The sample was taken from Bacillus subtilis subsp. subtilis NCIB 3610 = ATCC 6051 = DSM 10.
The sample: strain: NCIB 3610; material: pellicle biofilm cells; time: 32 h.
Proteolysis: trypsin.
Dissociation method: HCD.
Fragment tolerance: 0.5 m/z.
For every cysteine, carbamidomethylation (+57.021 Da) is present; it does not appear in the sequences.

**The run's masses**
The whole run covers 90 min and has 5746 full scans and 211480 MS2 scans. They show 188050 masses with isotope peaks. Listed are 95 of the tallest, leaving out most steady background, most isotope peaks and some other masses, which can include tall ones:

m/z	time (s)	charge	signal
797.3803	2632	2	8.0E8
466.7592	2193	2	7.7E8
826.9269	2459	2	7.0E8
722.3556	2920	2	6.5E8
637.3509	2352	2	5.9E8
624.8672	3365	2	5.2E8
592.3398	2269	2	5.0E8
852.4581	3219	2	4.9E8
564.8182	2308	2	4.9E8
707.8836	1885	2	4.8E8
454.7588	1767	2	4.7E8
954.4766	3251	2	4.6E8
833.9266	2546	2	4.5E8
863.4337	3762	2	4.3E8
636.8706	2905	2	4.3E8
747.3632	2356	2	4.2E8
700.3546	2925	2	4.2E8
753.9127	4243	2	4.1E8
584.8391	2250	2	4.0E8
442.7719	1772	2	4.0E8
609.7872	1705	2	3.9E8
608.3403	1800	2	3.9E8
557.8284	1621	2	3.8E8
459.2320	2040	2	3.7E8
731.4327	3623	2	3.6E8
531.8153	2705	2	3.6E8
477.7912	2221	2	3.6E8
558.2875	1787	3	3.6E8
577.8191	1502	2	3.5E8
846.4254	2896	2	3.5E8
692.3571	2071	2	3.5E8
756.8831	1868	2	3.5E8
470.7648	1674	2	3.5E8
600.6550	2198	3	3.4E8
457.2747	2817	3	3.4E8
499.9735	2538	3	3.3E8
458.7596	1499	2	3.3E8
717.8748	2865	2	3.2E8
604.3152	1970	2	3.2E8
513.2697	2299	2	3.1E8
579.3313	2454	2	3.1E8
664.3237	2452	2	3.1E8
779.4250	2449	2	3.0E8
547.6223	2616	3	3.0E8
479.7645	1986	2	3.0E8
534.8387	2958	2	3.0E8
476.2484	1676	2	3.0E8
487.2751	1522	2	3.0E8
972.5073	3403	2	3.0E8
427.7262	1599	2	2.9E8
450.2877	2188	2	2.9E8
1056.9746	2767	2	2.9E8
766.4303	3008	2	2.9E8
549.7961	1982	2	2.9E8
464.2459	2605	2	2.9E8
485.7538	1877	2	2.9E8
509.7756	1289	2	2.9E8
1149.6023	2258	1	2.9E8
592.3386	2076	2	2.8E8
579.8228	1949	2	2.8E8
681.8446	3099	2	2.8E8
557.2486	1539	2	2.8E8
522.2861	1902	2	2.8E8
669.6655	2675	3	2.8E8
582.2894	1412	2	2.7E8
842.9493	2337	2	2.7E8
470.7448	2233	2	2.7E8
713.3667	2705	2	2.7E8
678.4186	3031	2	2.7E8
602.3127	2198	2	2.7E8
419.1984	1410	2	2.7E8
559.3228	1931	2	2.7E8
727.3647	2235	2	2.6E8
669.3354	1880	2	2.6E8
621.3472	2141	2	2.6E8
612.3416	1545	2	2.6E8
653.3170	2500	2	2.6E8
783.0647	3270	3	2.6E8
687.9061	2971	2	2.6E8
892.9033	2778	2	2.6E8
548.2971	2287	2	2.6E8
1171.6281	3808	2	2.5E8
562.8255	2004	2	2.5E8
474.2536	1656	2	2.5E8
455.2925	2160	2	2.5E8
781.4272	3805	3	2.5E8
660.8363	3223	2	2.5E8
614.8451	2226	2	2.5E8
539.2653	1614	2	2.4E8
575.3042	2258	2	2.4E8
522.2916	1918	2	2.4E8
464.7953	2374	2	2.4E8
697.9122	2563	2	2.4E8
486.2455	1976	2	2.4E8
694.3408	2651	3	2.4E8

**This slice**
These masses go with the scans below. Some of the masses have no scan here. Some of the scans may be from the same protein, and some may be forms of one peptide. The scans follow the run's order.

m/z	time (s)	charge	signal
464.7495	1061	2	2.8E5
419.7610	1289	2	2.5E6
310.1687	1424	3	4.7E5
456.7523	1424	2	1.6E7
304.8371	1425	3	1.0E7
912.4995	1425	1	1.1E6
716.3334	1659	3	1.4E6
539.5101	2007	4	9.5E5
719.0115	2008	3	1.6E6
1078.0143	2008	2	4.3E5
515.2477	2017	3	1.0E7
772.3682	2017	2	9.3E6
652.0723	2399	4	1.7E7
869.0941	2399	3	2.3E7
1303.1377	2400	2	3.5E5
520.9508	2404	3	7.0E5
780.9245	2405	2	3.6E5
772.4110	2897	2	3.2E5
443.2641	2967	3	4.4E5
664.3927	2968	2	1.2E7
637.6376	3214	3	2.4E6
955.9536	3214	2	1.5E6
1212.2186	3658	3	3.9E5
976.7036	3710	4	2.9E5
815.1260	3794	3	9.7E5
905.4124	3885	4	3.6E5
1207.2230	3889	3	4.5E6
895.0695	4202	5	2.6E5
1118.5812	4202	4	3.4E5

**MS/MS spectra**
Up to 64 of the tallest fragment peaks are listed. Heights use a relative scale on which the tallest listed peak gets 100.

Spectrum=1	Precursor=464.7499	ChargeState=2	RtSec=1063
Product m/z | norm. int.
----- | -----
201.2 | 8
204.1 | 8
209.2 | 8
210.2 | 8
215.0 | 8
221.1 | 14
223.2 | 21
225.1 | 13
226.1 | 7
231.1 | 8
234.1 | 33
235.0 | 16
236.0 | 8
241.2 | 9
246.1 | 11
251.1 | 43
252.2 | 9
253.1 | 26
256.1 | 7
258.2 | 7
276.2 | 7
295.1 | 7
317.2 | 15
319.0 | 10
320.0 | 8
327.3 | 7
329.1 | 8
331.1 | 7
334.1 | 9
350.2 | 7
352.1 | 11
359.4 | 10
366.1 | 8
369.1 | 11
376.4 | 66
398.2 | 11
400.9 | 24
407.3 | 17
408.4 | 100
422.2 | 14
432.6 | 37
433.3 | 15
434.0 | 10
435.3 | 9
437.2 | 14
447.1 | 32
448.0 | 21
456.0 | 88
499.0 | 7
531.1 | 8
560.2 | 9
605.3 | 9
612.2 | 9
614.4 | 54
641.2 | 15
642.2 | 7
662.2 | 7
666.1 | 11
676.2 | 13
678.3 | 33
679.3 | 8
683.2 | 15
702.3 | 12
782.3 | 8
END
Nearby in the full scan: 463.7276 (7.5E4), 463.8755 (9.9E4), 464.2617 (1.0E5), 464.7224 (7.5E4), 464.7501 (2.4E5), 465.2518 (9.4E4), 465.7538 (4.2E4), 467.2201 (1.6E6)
Matched peaks:
y7++ 408.4
prec-H2O++ 456.0
b2 251.1
y4 432.6
y6 678.3
a2 223.2
b6 683.2
y3 317.2
y2 246.1
b3 398.2
b5 612.2
b7 782.3
y6 13C 679.3
Shortlist:
* IHM[Oxidation]VDAVK: 99%

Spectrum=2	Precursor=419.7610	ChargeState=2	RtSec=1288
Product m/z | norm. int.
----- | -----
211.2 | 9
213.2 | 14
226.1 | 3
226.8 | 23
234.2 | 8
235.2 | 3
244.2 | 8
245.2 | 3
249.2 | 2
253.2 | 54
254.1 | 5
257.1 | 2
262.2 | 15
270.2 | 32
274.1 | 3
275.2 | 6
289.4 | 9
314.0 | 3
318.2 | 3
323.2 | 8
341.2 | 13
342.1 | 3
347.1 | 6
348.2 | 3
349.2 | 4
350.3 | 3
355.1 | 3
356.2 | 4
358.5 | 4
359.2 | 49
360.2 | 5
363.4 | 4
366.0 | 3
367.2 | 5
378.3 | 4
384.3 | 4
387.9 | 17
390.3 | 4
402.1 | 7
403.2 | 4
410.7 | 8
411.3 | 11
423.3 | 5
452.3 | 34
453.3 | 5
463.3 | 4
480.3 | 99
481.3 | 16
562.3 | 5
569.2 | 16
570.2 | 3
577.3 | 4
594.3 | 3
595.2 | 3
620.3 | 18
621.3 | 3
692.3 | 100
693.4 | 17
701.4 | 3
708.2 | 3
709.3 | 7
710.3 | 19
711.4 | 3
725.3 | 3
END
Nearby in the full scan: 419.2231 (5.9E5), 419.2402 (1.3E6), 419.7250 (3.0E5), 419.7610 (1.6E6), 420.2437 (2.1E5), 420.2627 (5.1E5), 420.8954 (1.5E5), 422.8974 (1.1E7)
Matched peaks:
b6 692.3
b4 480.3
b2-NH3 253.2
y3 359.2
b2 270.2
b6 13C 693.4
b4 13C 481.3
y5 569.2
y2 262.2
y3-H2O 341.2
b5++ 289.4
y3 13C 360.2
b3 367.2
b4-NH3 463.3
b5 577.3
b3-H2O 349.2
y5 13C 570.2
Shortlist:
* LRPLPDK: 99%

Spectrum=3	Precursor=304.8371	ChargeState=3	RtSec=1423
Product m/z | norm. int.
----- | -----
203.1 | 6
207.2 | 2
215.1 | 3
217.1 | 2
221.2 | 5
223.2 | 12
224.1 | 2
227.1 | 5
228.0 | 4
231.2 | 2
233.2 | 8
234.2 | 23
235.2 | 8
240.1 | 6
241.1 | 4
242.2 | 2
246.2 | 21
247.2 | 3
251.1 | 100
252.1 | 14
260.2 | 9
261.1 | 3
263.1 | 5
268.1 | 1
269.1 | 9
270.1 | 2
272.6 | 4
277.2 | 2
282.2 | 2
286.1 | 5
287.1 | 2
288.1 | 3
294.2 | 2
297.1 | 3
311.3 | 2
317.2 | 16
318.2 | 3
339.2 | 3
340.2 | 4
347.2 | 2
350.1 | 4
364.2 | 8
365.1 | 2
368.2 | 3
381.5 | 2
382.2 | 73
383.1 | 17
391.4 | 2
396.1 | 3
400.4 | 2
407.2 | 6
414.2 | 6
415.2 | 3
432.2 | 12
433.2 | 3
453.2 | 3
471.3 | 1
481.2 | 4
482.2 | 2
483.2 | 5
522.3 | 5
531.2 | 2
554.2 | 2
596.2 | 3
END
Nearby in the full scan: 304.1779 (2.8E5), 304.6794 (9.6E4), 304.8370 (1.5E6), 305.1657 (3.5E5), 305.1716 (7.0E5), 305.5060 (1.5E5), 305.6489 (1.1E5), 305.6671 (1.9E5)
Relative to scan 1, the neutral mass is about 16.00 Da lighter. The peaks in common include scan 1's b2, y2, y3 and y4. Moved by the same mass: that scan's b3 to 382.2, b5 to 596.2.
Matched peaks:
b2 251.1
b3 382.2
y2 246.2
b3 13C 383.1
y3 317.2
y4 432.2
a2 223.2
b3-H2O 364.2
b4 481.2
y4 13C 433.2
b5 596.2
y5 531.2
b3-H2O 13C 365.1
b4 13C 482.2
Shortlist:
* IHMVDAVK: 99%

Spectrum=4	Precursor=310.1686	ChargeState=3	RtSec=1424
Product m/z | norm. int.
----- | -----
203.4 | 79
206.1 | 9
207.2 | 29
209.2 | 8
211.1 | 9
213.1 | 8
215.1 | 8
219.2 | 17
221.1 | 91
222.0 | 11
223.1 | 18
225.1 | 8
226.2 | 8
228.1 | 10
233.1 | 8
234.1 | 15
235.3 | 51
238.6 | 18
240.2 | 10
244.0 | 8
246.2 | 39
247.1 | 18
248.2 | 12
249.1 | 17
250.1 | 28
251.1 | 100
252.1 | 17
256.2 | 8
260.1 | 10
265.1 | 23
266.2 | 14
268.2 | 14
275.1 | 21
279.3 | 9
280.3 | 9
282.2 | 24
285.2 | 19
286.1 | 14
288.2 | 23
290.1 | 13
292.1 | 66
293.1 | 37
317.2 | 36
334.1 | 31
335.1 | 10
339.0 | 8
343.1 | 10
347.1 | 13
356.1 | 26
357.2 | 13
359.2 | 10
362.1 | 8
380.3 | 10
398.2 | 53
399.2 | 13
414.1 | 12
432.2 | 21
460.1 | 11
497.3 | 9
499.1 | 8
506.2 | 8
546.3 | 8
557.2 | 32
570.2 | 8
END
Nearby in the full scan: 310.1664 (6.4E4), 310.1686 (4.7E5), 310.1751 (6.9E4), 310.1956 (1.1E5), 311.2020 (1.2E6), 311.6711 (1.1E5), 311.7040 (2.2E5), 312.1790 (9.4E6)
The same neutral mass as scan 1, in a different charge state, but 6 min later. Recurring here: that scan's b2, b3, y2, y3 and y4.
Matched peaks:
b2 251.1
b3 398.2
y2 246.2
y3 317.2
y4 432.2
a2 223.1
b4++ 249.1
b3 13C 399.2
b4 497.3
b2-H2O 233.1
Shortlist:
* IHM[Oxidation]VDAVK: 95%

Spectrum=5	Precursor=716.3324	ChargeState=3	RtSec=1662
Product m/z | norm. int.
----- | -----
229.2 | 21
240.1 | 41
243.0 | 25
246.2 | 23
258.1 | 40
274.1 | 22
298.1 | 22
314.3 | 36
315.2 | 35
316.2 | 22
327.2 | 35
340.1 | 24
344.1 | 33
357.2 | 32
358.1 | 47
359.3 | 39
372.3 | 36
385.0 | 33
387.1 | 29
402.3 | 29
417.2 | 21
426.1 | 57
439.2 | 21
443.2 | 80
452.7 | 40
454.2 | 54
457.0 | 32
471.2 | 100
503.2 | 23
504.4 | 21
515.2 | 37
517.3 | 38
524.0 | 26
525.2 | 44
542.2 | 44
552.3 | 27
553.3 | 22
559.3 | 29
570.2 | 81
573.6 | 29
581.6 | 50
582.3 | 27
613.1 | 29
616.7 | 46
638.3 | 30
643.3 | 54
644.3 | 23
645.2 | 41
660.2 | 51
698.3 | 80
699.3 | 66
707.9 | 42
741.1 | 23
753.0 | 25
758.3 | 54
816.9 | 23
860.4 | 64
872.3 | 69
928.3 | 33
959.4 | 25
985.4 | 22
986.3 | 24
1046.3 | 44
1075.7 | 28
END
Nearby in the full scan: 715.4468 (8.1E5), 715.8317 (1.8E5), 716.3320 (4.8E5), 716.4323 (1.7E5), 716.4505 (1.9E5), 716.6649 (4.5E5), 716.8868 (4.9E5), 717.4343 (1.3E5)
Matched peaks:
y7 872.3
y5 643.3
y6 758.3
b9++ 581.6
b7++ 452.7
b2 258.1
b8++ 517.3
y4 515.2
b5++ 327.2
b10++ 638.3
b3 387.1
y3 402.3
b12++ 753.0
b13++ or y13++ 816.9
y5 13C 644.3
y8 985.4
y2 274.1
Shortlist:
* [Acetyl]-SQEEHNHEELNDQLQVR: 99%

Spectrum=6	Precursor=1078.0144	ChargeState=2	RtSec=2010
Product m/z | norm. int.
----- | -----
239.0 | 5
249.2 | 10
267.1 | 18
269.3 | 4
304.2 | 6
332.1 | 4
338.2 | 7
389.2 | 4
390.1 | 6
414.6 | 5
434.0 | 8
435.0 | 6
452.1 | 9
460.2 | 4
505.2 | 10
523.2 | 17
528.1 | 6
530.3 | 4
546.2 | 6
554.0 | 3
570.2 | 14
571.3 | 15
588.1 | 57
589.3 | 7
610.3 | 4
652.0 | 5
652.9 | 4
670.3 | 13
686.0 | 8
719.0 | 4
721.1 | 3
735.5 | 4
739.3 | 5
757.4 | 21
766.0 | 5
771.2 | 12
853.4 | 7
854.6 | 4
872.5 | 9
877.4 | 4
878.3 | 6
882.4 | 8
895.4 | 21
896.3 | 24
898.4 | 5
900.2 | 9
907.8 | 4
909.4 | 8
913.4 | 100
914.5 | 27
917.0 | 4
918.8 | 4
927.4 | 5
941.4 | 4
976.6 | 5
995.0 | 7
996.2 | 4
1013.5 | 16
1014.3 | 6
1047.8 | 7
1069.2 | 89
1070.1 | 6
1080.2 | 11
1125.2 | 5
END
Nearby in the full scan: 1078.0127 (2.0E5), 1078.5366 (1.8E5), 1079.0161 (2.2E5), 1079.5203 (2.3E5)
Matched peaks:
y7 913.4
prec-H2O++ 1069.2
y4 588.1
y7 13C 914.5
y7-NH3 896.3
y7-H2O 895.4
b2 267.1
b5 523.2
b9 or y17++ 1013.5
y4-NH3 571.3
y4-H2O 570.2
b6 670.3
b7 771.2
b2-H2O 249.2
b5-H2O 505.2
b4 452.1
a8 872.5
b8 900.2
b8-H2O 882.4
b4-H2O 434.0
b3 338.2
y2 304.2
a2 239.0
y3 460.2
Shortlist:
* EHANAFTELNDPIDQRER: 99%

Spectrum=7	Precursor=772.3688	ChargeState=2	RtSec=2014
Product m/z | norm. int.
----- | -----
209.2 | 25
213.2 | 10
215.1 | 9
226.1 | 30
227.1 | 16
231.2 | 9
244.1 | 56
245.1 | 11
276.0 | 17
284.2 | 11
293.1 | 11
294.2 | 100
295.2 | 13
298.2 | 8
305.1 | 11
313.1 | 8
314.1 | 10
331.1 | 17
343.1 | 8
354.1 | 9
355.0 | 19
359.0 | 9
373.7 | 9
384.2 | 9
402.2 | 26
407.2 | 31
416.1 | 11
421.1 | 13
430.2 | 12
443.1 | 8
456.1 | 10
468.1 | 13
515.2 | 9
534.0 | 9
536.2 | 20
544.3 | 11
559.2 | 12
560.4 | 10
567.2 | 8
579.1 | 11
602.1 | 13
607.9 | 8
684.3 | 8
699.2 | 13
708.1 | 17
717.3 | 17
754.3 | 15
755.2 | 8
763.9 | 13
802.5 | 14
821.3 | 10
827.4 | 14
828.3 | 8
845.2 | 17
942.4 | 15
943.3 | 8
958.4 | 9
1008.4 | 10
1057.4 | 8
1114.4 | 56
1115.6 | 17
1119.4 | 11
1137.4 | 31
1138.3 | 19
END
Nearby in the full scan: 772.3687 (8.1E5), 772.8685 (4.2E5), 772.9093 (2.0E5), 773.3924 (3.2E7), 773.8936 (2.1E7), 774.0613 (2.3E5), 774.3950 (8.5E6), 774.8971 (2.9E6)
Matched peaks:
y2 294.2
b2 244.1
y9 1114.4
b10 1137.4
y3 407.2
b2-H2O 226.1
a4 402.2
y4 536.2
b10 13C 1138.3
b7 717.3
y9 13C 1115.6
b8 845.2
b3 331.1
y7 942.4
y6 827.4
b4 430.2
b10-H2O 1119.4
b9 1008.4
b3-NH3 314.1
y8 1057.4
y7 13C 943.3
b3-H2O 313.1
Shortlist:
* KDSVGDDQYEIFK: 99%

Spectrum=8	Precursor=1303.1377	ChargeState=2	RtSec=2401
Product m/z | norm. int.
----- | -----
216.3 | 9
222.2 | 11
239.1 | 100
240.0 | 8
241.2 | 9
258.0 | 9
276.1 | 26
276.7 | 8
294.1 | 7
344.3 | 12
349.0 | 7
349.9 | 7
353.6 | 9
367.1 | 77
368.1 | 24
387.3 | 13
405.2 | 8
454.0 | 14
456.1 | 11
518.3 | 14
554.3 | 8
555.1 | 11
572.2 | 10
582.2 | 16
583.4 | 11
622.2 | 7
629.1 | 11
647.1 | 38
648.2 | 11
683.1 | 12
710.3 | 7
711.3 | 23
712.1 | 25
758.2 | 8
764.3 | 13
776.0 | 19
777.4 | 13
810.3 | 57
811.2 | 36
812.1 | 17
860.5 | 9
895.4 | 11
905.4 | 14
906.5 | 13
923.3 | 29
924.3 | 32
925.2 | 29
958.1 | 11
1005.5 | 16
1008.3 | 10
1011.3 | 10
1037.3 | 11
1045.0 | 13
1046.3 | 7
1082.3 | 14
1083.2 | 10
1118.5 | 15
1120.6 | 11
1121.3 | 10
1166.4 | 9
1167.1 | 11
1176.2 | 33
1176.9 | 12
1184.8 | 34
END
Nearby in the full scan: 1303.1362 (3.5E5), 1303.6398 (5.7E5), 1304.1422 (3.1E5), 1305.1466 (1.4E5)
Matched peaks:
b2 239.1
b3 367.1
b7 810.3
y5 647.1
b7 13C 811.2
b8 923.3
y2 276.1
b3 13C 368.1
b6 711.3
b5 582.2
y8 1005.5
y9 1118.5
y4 518.3
b8-H2O 905.4
b4 454.0
a6 683.1
y5 13C 648.2
a8 895.4
y3 405.2
y6-H2O 758.2
a5 554.3
b3-H2O 349.0
Shortlist:
* THQSQEVISAYQDLTKEELEEK: 99%

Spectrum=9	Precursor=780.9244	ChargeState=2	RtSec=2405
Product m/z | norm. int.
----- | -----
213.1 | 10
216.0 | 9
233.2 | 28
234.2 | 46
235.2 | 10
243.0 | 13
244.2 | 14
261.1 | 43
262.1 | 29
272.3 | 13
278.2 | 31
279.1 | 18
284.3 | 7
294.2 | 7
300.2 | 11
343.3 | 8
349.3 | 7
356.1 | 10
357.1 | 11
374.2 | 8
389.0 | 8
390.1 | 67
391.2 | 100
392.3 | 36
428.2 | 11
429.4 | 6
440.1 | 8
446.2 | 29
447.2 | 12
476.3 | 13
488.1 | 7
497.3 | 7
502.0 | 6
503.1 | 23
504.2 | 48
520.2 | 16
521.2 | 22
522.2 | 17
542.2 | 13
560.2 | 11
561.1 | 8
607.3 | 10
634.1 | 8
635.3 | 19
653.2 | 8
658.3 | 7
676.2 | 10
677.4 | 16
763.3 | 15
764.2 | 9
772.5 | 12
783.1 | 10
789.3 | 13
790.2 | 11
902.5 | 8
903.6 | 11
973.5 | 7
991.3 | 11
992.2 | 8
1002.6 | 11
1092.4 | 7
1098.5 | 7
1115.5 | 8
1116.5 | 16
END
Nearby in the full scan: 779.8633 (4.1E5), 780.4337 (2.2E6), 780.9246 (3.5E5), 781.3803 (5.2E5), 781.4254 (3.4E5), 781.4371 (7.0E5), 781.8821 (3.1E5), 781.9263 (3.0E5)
Matched peaks:
y2 234.2
y4 446.2
b6 789.3
y5-H2O 542.2
y5 560.2
y4-H2O 428.2
b5 676.2
y2-H2O 216.0
b9 1115.5
b7 902.5
b5-H2O 658.3
y3 349.3
b9-NH3 1098.5
a8 973.5
Shortlist:
* QRYLDLIVNPDSK: 99%

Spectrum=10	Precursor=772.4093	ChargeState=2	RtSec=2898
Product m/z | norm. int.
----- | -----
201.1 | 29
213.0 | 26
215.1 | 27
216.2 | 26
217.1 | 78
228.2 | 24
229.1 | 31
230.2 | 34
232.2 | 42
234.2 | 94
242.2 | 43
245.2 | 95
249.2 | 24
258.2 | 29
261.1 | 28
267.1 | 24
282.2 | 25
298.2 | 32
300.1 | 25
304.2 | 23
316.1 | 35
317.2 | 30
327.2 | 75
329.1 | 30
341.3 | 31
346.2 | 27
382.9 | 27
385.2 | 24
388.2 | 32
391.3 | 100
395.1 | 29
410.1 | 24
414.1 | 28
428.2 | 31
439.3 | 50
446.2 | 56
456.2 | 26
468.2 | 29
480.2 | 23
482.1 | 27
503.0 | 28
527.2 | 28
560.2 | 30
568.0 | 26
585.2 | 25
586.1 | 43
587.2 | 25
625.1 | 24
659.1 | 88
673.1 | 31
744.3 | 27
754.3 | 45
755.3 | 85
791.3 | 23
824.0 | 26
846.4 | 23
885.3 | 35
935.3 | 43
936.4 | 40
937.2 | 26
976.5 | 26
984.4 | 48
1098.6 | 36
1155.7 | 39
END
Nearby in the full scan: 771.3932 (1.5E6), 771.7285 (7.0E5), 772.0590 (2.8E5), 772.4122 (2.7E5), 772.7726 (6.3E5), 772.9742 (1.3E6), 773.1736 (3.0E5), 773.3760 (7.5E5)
Compared with scan 9, the neutral mass is about 17.03 Da lighter. Shared peaks include that scan's y2, y4 and y5.
Matched peaks:
y2 234.2
y6 or b5 659.1
y4 446.2
b8 984.4
b6-H2O 754.3
y8 885.3
y5 560.2
b4-NH3 527.2
b3-NH3 414.1
Shortlist:
* [Gln->pyro-Glu]-QRYLDLIVNPDSK: 90%

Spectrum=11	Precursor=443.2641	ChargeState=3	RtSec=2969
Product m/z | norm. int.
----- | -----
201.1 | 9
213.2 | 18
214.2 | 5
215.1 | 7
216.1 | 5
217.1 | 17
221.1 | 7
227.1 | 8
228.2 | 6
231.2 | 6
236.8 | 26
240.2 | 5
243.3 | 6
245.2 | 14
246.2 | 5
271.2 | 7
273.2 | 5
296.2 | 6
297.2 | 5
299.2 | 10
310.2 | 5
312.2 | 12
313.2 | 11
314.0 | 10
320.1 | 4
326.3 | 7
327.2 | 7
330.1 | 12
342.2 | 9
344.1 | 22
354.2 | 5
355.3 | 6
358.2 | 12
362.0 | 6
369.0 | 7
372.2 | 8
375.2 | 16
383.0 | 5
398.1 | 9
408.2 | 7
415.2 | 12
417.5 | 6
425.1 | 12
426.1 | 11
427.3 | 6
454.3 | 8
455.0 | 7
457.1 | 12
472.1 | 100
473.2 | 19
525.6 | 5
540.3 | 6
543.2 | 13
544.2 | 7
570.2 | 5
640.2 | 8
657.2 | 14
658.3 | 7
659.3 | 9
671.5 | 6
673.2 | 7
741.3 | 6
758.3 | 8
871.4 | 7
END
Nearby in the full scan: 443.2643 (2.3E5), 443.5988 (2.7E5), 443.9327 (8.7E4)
Matched peaks:
y4 472.1
y4++ 236.8
b3 344.1
y4 13C 473.2
b2 213.2
y3 375.2
y6 657.2
y5 543.2
b4 457.1
y6-NH3 640.2
y7 758.3
y8 871.4
y6 13C 658.3
y7-NH3 741.3
b5 570.2
Shortlist:
* LVMLLTNAPSIR: 99%

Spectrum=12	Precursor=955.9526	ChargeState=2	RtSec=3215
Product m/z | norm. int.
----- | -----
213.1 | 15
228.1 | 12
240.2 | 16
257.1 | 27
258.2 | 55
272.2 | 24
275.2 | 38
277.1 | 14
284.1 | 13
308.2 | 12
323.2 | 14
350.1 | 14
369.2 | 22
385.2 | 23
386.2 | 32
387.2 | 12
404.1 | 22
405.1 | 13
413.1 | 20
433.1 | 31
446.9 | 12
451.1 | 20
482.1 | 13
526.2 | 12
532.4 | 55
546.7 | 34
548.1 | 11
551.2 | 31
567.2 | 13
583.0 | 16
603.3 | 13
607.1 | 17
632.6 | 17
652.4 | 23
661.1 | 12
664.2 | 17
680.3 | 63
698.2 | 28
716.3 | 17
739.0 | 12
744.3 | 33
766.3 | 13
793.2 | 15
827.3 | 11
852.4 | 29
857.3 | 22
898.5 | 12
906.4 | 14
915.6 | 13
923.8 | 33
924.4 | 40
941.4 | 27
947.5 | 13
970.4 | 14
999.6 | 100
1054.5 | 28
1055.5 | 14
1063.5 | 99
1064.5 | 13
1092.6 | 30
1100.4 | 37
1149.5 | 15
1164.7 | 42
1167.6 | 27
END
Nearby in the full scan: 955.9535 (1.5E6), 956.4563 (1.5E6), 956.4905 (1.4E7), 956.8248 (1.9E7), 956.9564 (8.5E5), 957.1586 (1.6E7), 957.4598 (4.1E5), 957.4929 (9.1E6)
Matched peaks:
y5-H2O 680.3
y2-NH3 258.2
y7-NH3 924.4
y2 275.2
b7 744.3
y3-H2O 386.2
y4 551.2
b4-H2O 433.1
y8 1054.5
y5 698.2
y7 941.4
y9 1167.6
y2-H2O 257.1
y3 404.1
b8 857.3
b4 451.1
a7 716.3
b9 970.4
y8 13C 1055.5
b3 350.1
y15++ 898.5
y6 827.3
Shortlist:
* DSM[Oxidation]TVGHIINEFFEQK: 99%

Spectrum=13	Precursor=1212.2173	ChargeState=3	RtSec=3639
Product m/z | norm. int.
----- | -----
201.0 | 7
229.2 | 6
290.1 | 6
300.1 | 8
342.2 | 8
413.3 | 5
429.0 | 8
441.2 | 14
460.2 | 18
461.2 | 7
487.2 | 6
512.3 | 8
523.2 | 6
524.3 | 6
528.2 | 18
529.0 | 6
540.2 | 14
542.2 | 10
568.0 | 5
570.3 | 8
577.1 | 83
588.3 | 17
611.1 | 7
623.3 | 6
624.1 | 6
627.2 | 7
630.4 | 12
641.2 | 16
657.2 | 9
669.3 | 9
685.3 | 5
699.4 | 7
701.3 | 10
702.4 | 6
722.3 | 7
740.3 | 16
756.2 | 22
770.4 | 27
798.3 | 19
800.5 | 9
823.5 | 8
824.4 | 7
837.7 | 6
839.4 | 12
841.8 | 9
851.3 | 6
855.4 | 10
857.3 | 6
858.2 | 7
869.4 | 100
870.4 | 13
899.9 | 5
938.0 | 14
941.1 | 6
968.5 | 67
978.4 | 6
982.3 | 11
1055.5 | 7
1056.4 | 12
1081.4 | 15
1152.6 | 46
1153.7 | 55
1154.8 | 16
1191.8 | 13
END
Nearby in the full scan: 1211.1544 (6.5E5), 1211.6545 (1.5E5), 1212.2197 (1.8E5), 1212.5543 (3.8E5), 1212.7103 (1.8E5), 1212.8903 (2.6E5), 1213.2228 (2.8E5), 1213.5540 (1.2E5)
Matched peaks:
y12++ 577.1
y22++ 1153.7
y12 1152.6
y4 460.2
y11++ 528.2
a6 588.3
y6 630.4
y9-H2O 839.4
a10 1056.4
b7-H2O 669.3
y8 800.5
y4 13C 461.2
y11 1055.5
b2 201.0
b13++ 722.3
y2 290.1
b5 487.2
y18-H2O++ 899.9
Shortlist:
* EAGNDEAHLM[Oxidation]DEDFVEALEYGMPPTGGLGIGIDR: 75%
* EAGNDEAHLMDEDFVEALEYGM[Oxidation]PPTGGLGIGIDR: 15%

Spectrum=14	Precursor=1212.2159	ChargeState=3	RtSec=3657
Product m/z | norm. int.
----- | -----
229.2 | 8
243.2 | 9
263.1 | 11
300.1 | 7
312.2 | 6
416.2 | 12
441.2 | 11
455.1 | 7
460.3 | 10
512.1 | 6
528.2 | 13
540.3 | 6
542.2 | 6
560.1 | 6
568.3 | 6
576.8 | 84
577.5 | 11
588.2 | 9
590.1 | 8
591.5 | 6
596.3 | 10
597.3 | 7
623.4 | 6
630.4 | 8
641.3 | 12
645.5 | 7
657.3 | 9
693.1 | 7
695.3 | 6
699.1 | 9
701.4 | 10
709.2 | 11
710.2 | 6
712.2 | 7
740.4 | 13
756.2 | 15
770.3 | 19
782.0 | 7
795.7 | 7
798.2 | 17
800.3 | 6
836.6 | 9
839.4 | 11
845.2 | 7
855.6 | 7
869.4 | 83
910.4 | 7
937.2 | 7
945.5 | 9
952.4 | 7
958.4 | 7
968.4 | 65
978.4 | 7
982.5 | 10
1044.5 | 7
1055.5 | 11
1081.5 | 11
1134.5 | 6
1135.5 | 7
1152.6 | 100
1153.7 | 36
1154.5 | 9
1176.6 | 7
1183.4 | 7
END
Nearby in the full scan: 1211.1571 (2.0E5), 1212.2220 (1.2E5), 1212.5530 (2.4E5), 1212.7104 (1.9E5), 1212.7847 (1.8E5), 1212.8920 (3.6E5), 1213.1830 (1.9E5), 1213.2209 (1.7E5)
Matched peaks:
y12 1152.6
y12++ 576.8
y12 13C 1153.7
y11++ 528.2
y11 1055.5
y9-H2O 839.4
y4 460.3
a6 588.2
b17++ 945.5
y6 630.4
y12-NH3 1135.5
y10 958.4
b21++ 1176.6
y8 800.3
Shortlist:
* EAGNDEAHLM[Oxidation]DEDFVEALEYGMPPTGGLGIGIDR: 80%
* EAGNDEAHLMDEDFVEALEYGM[Oxidation]PPTGGLGIGIDR: 10%

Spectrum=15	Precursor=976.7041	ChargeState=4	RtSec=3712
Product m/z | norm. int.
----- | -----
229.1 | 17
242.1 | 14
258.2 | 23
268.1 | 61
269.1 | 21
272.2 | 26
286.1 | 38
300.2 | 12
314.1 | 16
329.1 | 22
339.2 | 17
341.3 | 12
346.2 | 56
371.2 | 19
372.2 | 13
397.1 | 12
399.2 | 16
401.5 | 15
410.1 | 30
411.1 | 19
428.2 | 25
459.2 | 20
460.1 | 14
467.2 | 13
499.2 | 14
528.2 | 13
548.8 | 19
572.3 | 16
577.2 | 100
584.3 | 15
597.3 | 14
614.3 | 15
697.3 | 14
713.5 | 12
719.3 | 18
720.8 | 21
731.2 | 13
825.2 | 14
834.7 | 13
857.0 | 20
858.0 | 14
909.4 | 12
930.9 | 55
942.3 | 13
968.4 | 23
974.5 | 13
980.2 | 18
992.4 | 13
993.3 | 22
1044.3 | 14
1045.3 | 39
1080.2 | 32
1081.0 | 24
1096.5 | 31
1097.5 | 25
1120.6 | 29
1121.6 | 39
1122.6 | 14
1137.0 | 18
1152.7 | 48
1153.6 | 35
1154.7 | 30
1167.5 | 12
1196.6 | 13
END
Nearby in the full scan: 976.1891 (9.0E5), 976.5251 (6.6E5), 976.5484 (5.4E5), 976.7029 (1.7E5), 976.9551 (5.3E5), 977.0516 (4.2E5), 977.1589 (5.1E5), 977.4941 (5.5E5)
Matched peaks:
b2-H2O 268.1
y12 1152.7
y29+++ 1045.3
y31+++ 1121.6
b2 286.1
y12 13C 1153.6
b19++ 1080.2
y21++ 1096.5
b5++ or y2-H2O 272.2
a2 258.2
b6++ 329.1
b15++ 857.0
b17++ 980.2
b20++ 1137.0
y18++ 909.4
b3-H2O 397.1
Shortlist:
* EREAGNDEAHLMDEDFVEALEYGMPPTGGLGIGIDR: 90%

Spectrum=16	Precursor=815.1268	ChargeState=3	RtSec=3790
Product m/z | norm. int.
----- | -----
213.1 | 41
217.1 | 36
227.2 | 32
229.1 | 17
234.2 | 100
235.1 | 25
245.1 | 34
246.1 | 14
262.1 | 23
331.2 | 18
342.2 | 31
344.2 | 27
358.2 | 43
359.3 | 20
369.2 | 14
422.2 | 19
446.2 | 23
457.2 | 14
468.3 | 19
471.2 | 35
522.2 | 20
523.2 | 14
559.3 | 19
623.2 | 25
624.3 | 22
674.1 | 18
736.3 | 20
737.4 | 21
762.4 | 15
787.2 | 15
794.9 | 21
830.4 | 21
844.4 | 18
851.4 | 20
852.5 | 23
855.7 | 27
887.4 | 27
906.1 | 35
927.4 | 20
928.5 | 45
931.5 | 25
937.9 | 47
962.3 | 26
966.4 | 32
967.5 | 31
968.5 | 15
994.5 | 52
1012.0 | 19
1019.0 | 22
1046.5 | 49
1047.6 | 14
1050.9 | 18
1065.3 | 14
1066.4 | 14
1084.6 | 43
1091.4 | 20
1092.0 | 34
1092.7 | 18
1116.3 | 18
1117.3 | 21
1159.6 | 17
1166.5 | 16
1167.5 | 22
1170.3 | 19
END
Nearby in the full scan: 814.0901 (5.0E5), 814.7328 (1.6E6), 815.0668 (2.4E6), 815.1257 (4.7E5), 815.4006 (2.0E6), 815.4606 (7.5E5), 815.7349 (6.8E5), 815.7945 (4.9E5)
Relative to scan 11, the neutral mass is about 1115.59 Da heavier. Shared peaks include that scan's b2, b3 and b4.
Matched peaks:
y17++ 994.5
y16++ 937.9
b2 213.1
b3 344.2
y15++ 887.4
y14++ 830.4
y18++ 1050.9
y19++ 1116.3
b14++ 762.4
b4 457.2
Shortlist:
* LVMLLTNAPSIRDVLLFPQM[Oxidation]R: 90%

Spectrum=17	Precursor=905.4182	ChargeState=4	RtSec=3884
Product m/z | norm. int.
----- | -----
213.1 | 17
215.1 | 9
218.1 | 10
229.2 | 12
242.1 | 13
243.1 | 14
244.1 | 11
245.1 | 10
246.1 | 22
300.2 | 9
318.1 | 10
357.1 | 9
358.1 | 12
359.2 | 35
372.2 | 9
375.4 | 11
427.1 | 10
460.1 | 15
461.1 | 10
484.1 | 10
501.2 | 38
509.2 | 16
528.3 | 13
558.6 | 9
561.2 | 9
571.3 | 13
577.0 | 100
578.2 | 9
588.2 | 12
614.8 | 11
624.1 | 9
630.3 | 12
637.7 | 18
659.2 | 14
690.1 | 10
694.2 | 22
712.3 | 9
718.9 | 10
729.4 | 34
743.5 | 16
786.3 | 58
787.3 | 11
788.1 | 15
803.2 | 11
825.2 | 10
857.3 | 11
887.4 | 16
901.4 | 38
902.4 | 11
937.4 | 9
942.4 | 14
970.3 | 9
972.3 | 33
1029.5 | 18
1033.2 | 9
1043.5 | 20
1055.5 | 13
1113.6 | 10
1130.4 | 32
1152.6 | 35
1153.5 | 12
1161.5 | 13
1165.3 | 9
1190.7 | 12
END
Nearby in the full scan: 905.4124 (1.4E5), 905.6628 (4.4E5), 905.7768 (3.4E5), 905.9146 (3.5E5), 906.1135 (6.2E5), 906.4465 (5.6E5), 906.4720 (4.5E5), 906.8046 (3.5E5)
Matched peaks:
y12++ 577.0
y12 1152.6
y7 743.5
y4 460.1
b14++ 788.1
y11 1055.5
y11++ 528.3
y6 630.3
y12 13C 1153.5
y9 857.3
b4 or y7++ 372.2
b9 or b17++ 937.4
Shortlist:
* EAGNDEAHLMDEDFVEALEYGMPPTGGLGIGIDR: 90%

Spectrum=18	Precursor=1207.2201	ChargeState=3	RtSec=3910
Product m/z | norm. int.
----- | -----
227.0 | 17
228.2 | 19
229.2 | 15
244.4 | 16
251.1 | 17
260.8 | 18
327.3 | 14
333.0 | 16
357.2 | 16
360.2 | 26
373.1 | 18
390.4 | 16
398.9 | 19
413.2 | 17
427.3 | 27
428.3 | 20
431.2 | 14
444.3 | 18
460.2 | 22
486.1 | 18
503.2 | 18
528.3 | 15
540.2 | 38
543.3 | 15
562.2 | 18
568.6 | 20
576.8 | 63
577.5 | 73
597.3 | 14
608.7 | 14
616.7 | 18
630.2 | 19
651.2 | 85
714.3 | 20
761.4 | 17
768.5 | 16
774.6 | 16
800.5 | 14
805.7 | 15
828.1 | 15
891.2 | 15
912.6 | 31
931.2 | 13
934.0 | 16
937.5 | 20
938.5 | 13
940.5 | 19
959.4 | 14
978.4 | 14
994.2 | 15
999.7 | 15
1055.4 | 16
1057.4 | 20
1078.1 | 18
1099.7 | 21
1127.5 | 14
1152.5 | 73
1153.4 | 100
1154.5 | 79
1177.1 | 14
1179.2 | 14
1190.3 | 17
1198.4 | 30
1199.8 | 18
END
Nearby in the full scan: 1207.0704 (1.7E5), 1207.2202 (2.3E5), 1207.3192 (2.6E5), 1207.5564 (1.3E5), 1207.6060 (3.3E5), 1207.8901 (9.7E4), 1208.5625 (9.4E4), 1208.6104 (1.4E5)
Matched peaks:
y12 1152.5
y12++ 576.8
y4 460.2
b13++ 714.3
y6 630.2
y10-H2O 940.5
y11 1055.4
b18++ 994.2
y11++ 528.3
y8 800.5
y27+++ 978.4
Shortlist:
* EAGNDEAHLMDEDFVEALEYGMPPTGGLGIGIDR via the M+1 peak: 70%
* EAGN[Deamidated]DEAHLMDEDFVEALEYGMPPTGGLGIGIDR: 15%

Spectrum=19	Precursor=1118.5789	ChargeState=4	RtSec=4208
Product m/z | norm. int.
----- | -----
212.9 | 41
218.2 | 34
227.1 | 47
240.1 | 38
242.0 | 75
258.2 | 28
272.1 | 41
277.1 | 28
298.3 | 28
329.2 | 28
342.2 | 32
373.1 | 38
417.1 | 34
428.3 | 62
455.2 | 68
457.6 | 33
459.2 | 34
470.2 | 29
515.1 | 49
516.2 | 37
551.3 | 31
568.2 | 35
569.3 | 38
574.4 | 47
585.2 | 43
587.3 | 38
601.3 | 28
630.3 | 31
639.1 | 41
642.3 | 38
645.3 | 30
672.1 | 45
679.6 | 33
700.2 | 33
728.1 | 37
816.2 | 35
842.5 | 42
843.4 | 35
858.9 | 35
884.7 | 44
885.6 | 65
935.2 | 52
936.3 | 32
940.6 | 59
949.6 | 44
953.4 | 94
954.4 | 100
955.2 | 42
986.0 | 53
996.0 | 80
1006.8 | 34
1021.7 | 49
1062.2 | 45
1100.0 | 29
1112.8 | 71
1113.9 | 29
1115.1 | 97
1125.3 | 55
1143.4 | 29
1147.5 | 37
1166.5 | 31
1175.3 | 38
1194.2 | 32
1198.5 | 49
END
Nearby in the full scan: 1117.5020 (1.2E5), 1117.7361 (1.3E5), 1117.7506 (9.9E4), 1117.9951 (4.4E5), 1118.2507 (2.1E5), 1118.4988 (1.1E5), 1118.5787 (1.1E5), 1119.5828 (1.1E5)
Matched peaks:
b9 954.4
y9 953.4
y20++ 1112.8
y4 428.3
y5 515.1
y19++ 1062.2
b20++ 1175.3
y11 1147.5
y2 218.2
y5++ 258.2
Shortlist:
* DSMTVGHIINEFFEQKIEETLIQPTFIYGHPVEISPLAK: 90%

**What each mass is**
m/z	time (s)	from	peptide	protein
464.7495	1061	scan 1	IHM[Oxidation]VDAVK	lysS
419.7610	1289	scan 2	LRPLPDK	lysS
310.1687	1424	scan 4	IHM[Oxidation]VDAVK	lysS
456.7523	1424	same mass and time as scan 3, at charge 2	IHMVDAVK	lysS
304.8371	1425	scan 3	IHMVDAVK	lysS
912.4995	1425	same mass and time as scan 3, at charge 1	IHMVDAVK	lysS
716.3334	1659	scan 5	[Acetyl]-SQEEHNHEELNDQLQVR	lysS
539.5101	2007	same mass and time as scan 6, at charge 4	EHANAFTELNDPIDQRER	lysS
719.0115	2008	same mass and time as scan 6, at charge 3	EHANAFTELNDPIDQRER	lysS
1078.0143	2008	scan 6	EHANAFTELNDPIDQRER	lysS
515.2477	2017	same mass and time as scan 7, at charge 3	KDSVGDDQYEIFK	lysS
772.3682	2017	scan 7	KDSVGDDQYEIFK	lysS
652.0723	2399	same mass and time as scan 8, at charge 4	THQSQEVISAYQDLTKEELEEK	lysS
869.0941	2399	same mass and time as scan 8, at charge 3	THQSQEVISAYQDLTKEELEEK	lysS
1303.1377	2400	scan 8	THQSQEVISAYQDLTKEELEEK	lysS
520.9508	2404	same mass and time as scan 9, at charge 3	QRYLDLIVNPDSK	lysS
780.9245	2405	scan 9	QRYLDLIVNPDSK	lysS
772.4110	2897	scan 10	[Gln->pyro-Glu]-QRYLDLIVNPDSK	lysS
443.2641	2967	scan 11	LVMLLTNAPSIR	lysS
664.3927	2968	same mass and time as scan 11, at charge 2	LVMLLTNAPSIR	lysS
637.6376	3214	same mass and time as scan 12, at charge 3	DSM[Oxidation]TVGHIINEFFEQK	lysS
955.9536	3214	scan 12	DSM[Oxidation]TVGHIINEFFEQK	lysS
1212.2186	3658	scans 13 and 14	EAGNDEAHLM[Oxidation]DEDFVEALEYGMPPTGGLGIGIDR (site uncertain)	lysS
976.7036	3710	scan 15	EREAGNDEAHLMDEDFVEALEYGMPPTGGLGIGIDR	lysS
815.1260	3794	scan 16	LVMLLTNAPSIRDVLLFPQM[Oxidation]R	lysS
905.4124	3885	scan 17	EAGNDEAHLMDEDFVEALEYGMPPTGGLGIGIDR	lysS
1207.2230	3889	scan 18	EAGNDEAHLMDEDFVEALEYGMPPTGGLGIGIDR via the M+1 peak (uncertain)	lysS, if the peptide is right
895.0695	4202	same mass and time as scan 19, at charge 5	DSMTVGHIINEFFEQKIEETLIQPTFIYGHPVEISPLAK	lysS
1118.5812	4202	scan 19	DSMTVGHIINEFFEQKIEETLIQPTFIYGHPVEISPLAK	lysS

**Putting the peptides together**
- Scans 1, 2, 3, 4, 5, 6, 7, 8, 9, 10, 11, 12, 13, 14, 15, 16, 17 and 19: 13 peptides of Lysine--tRNA ligase (lysS, P37477). These scans cover residues 2-18, 40-61, 98-110, 146-152, 165-177, 323-330, 359-397, 417-434 and 441-497 of its 499 residues. Scan 18 may belong here too.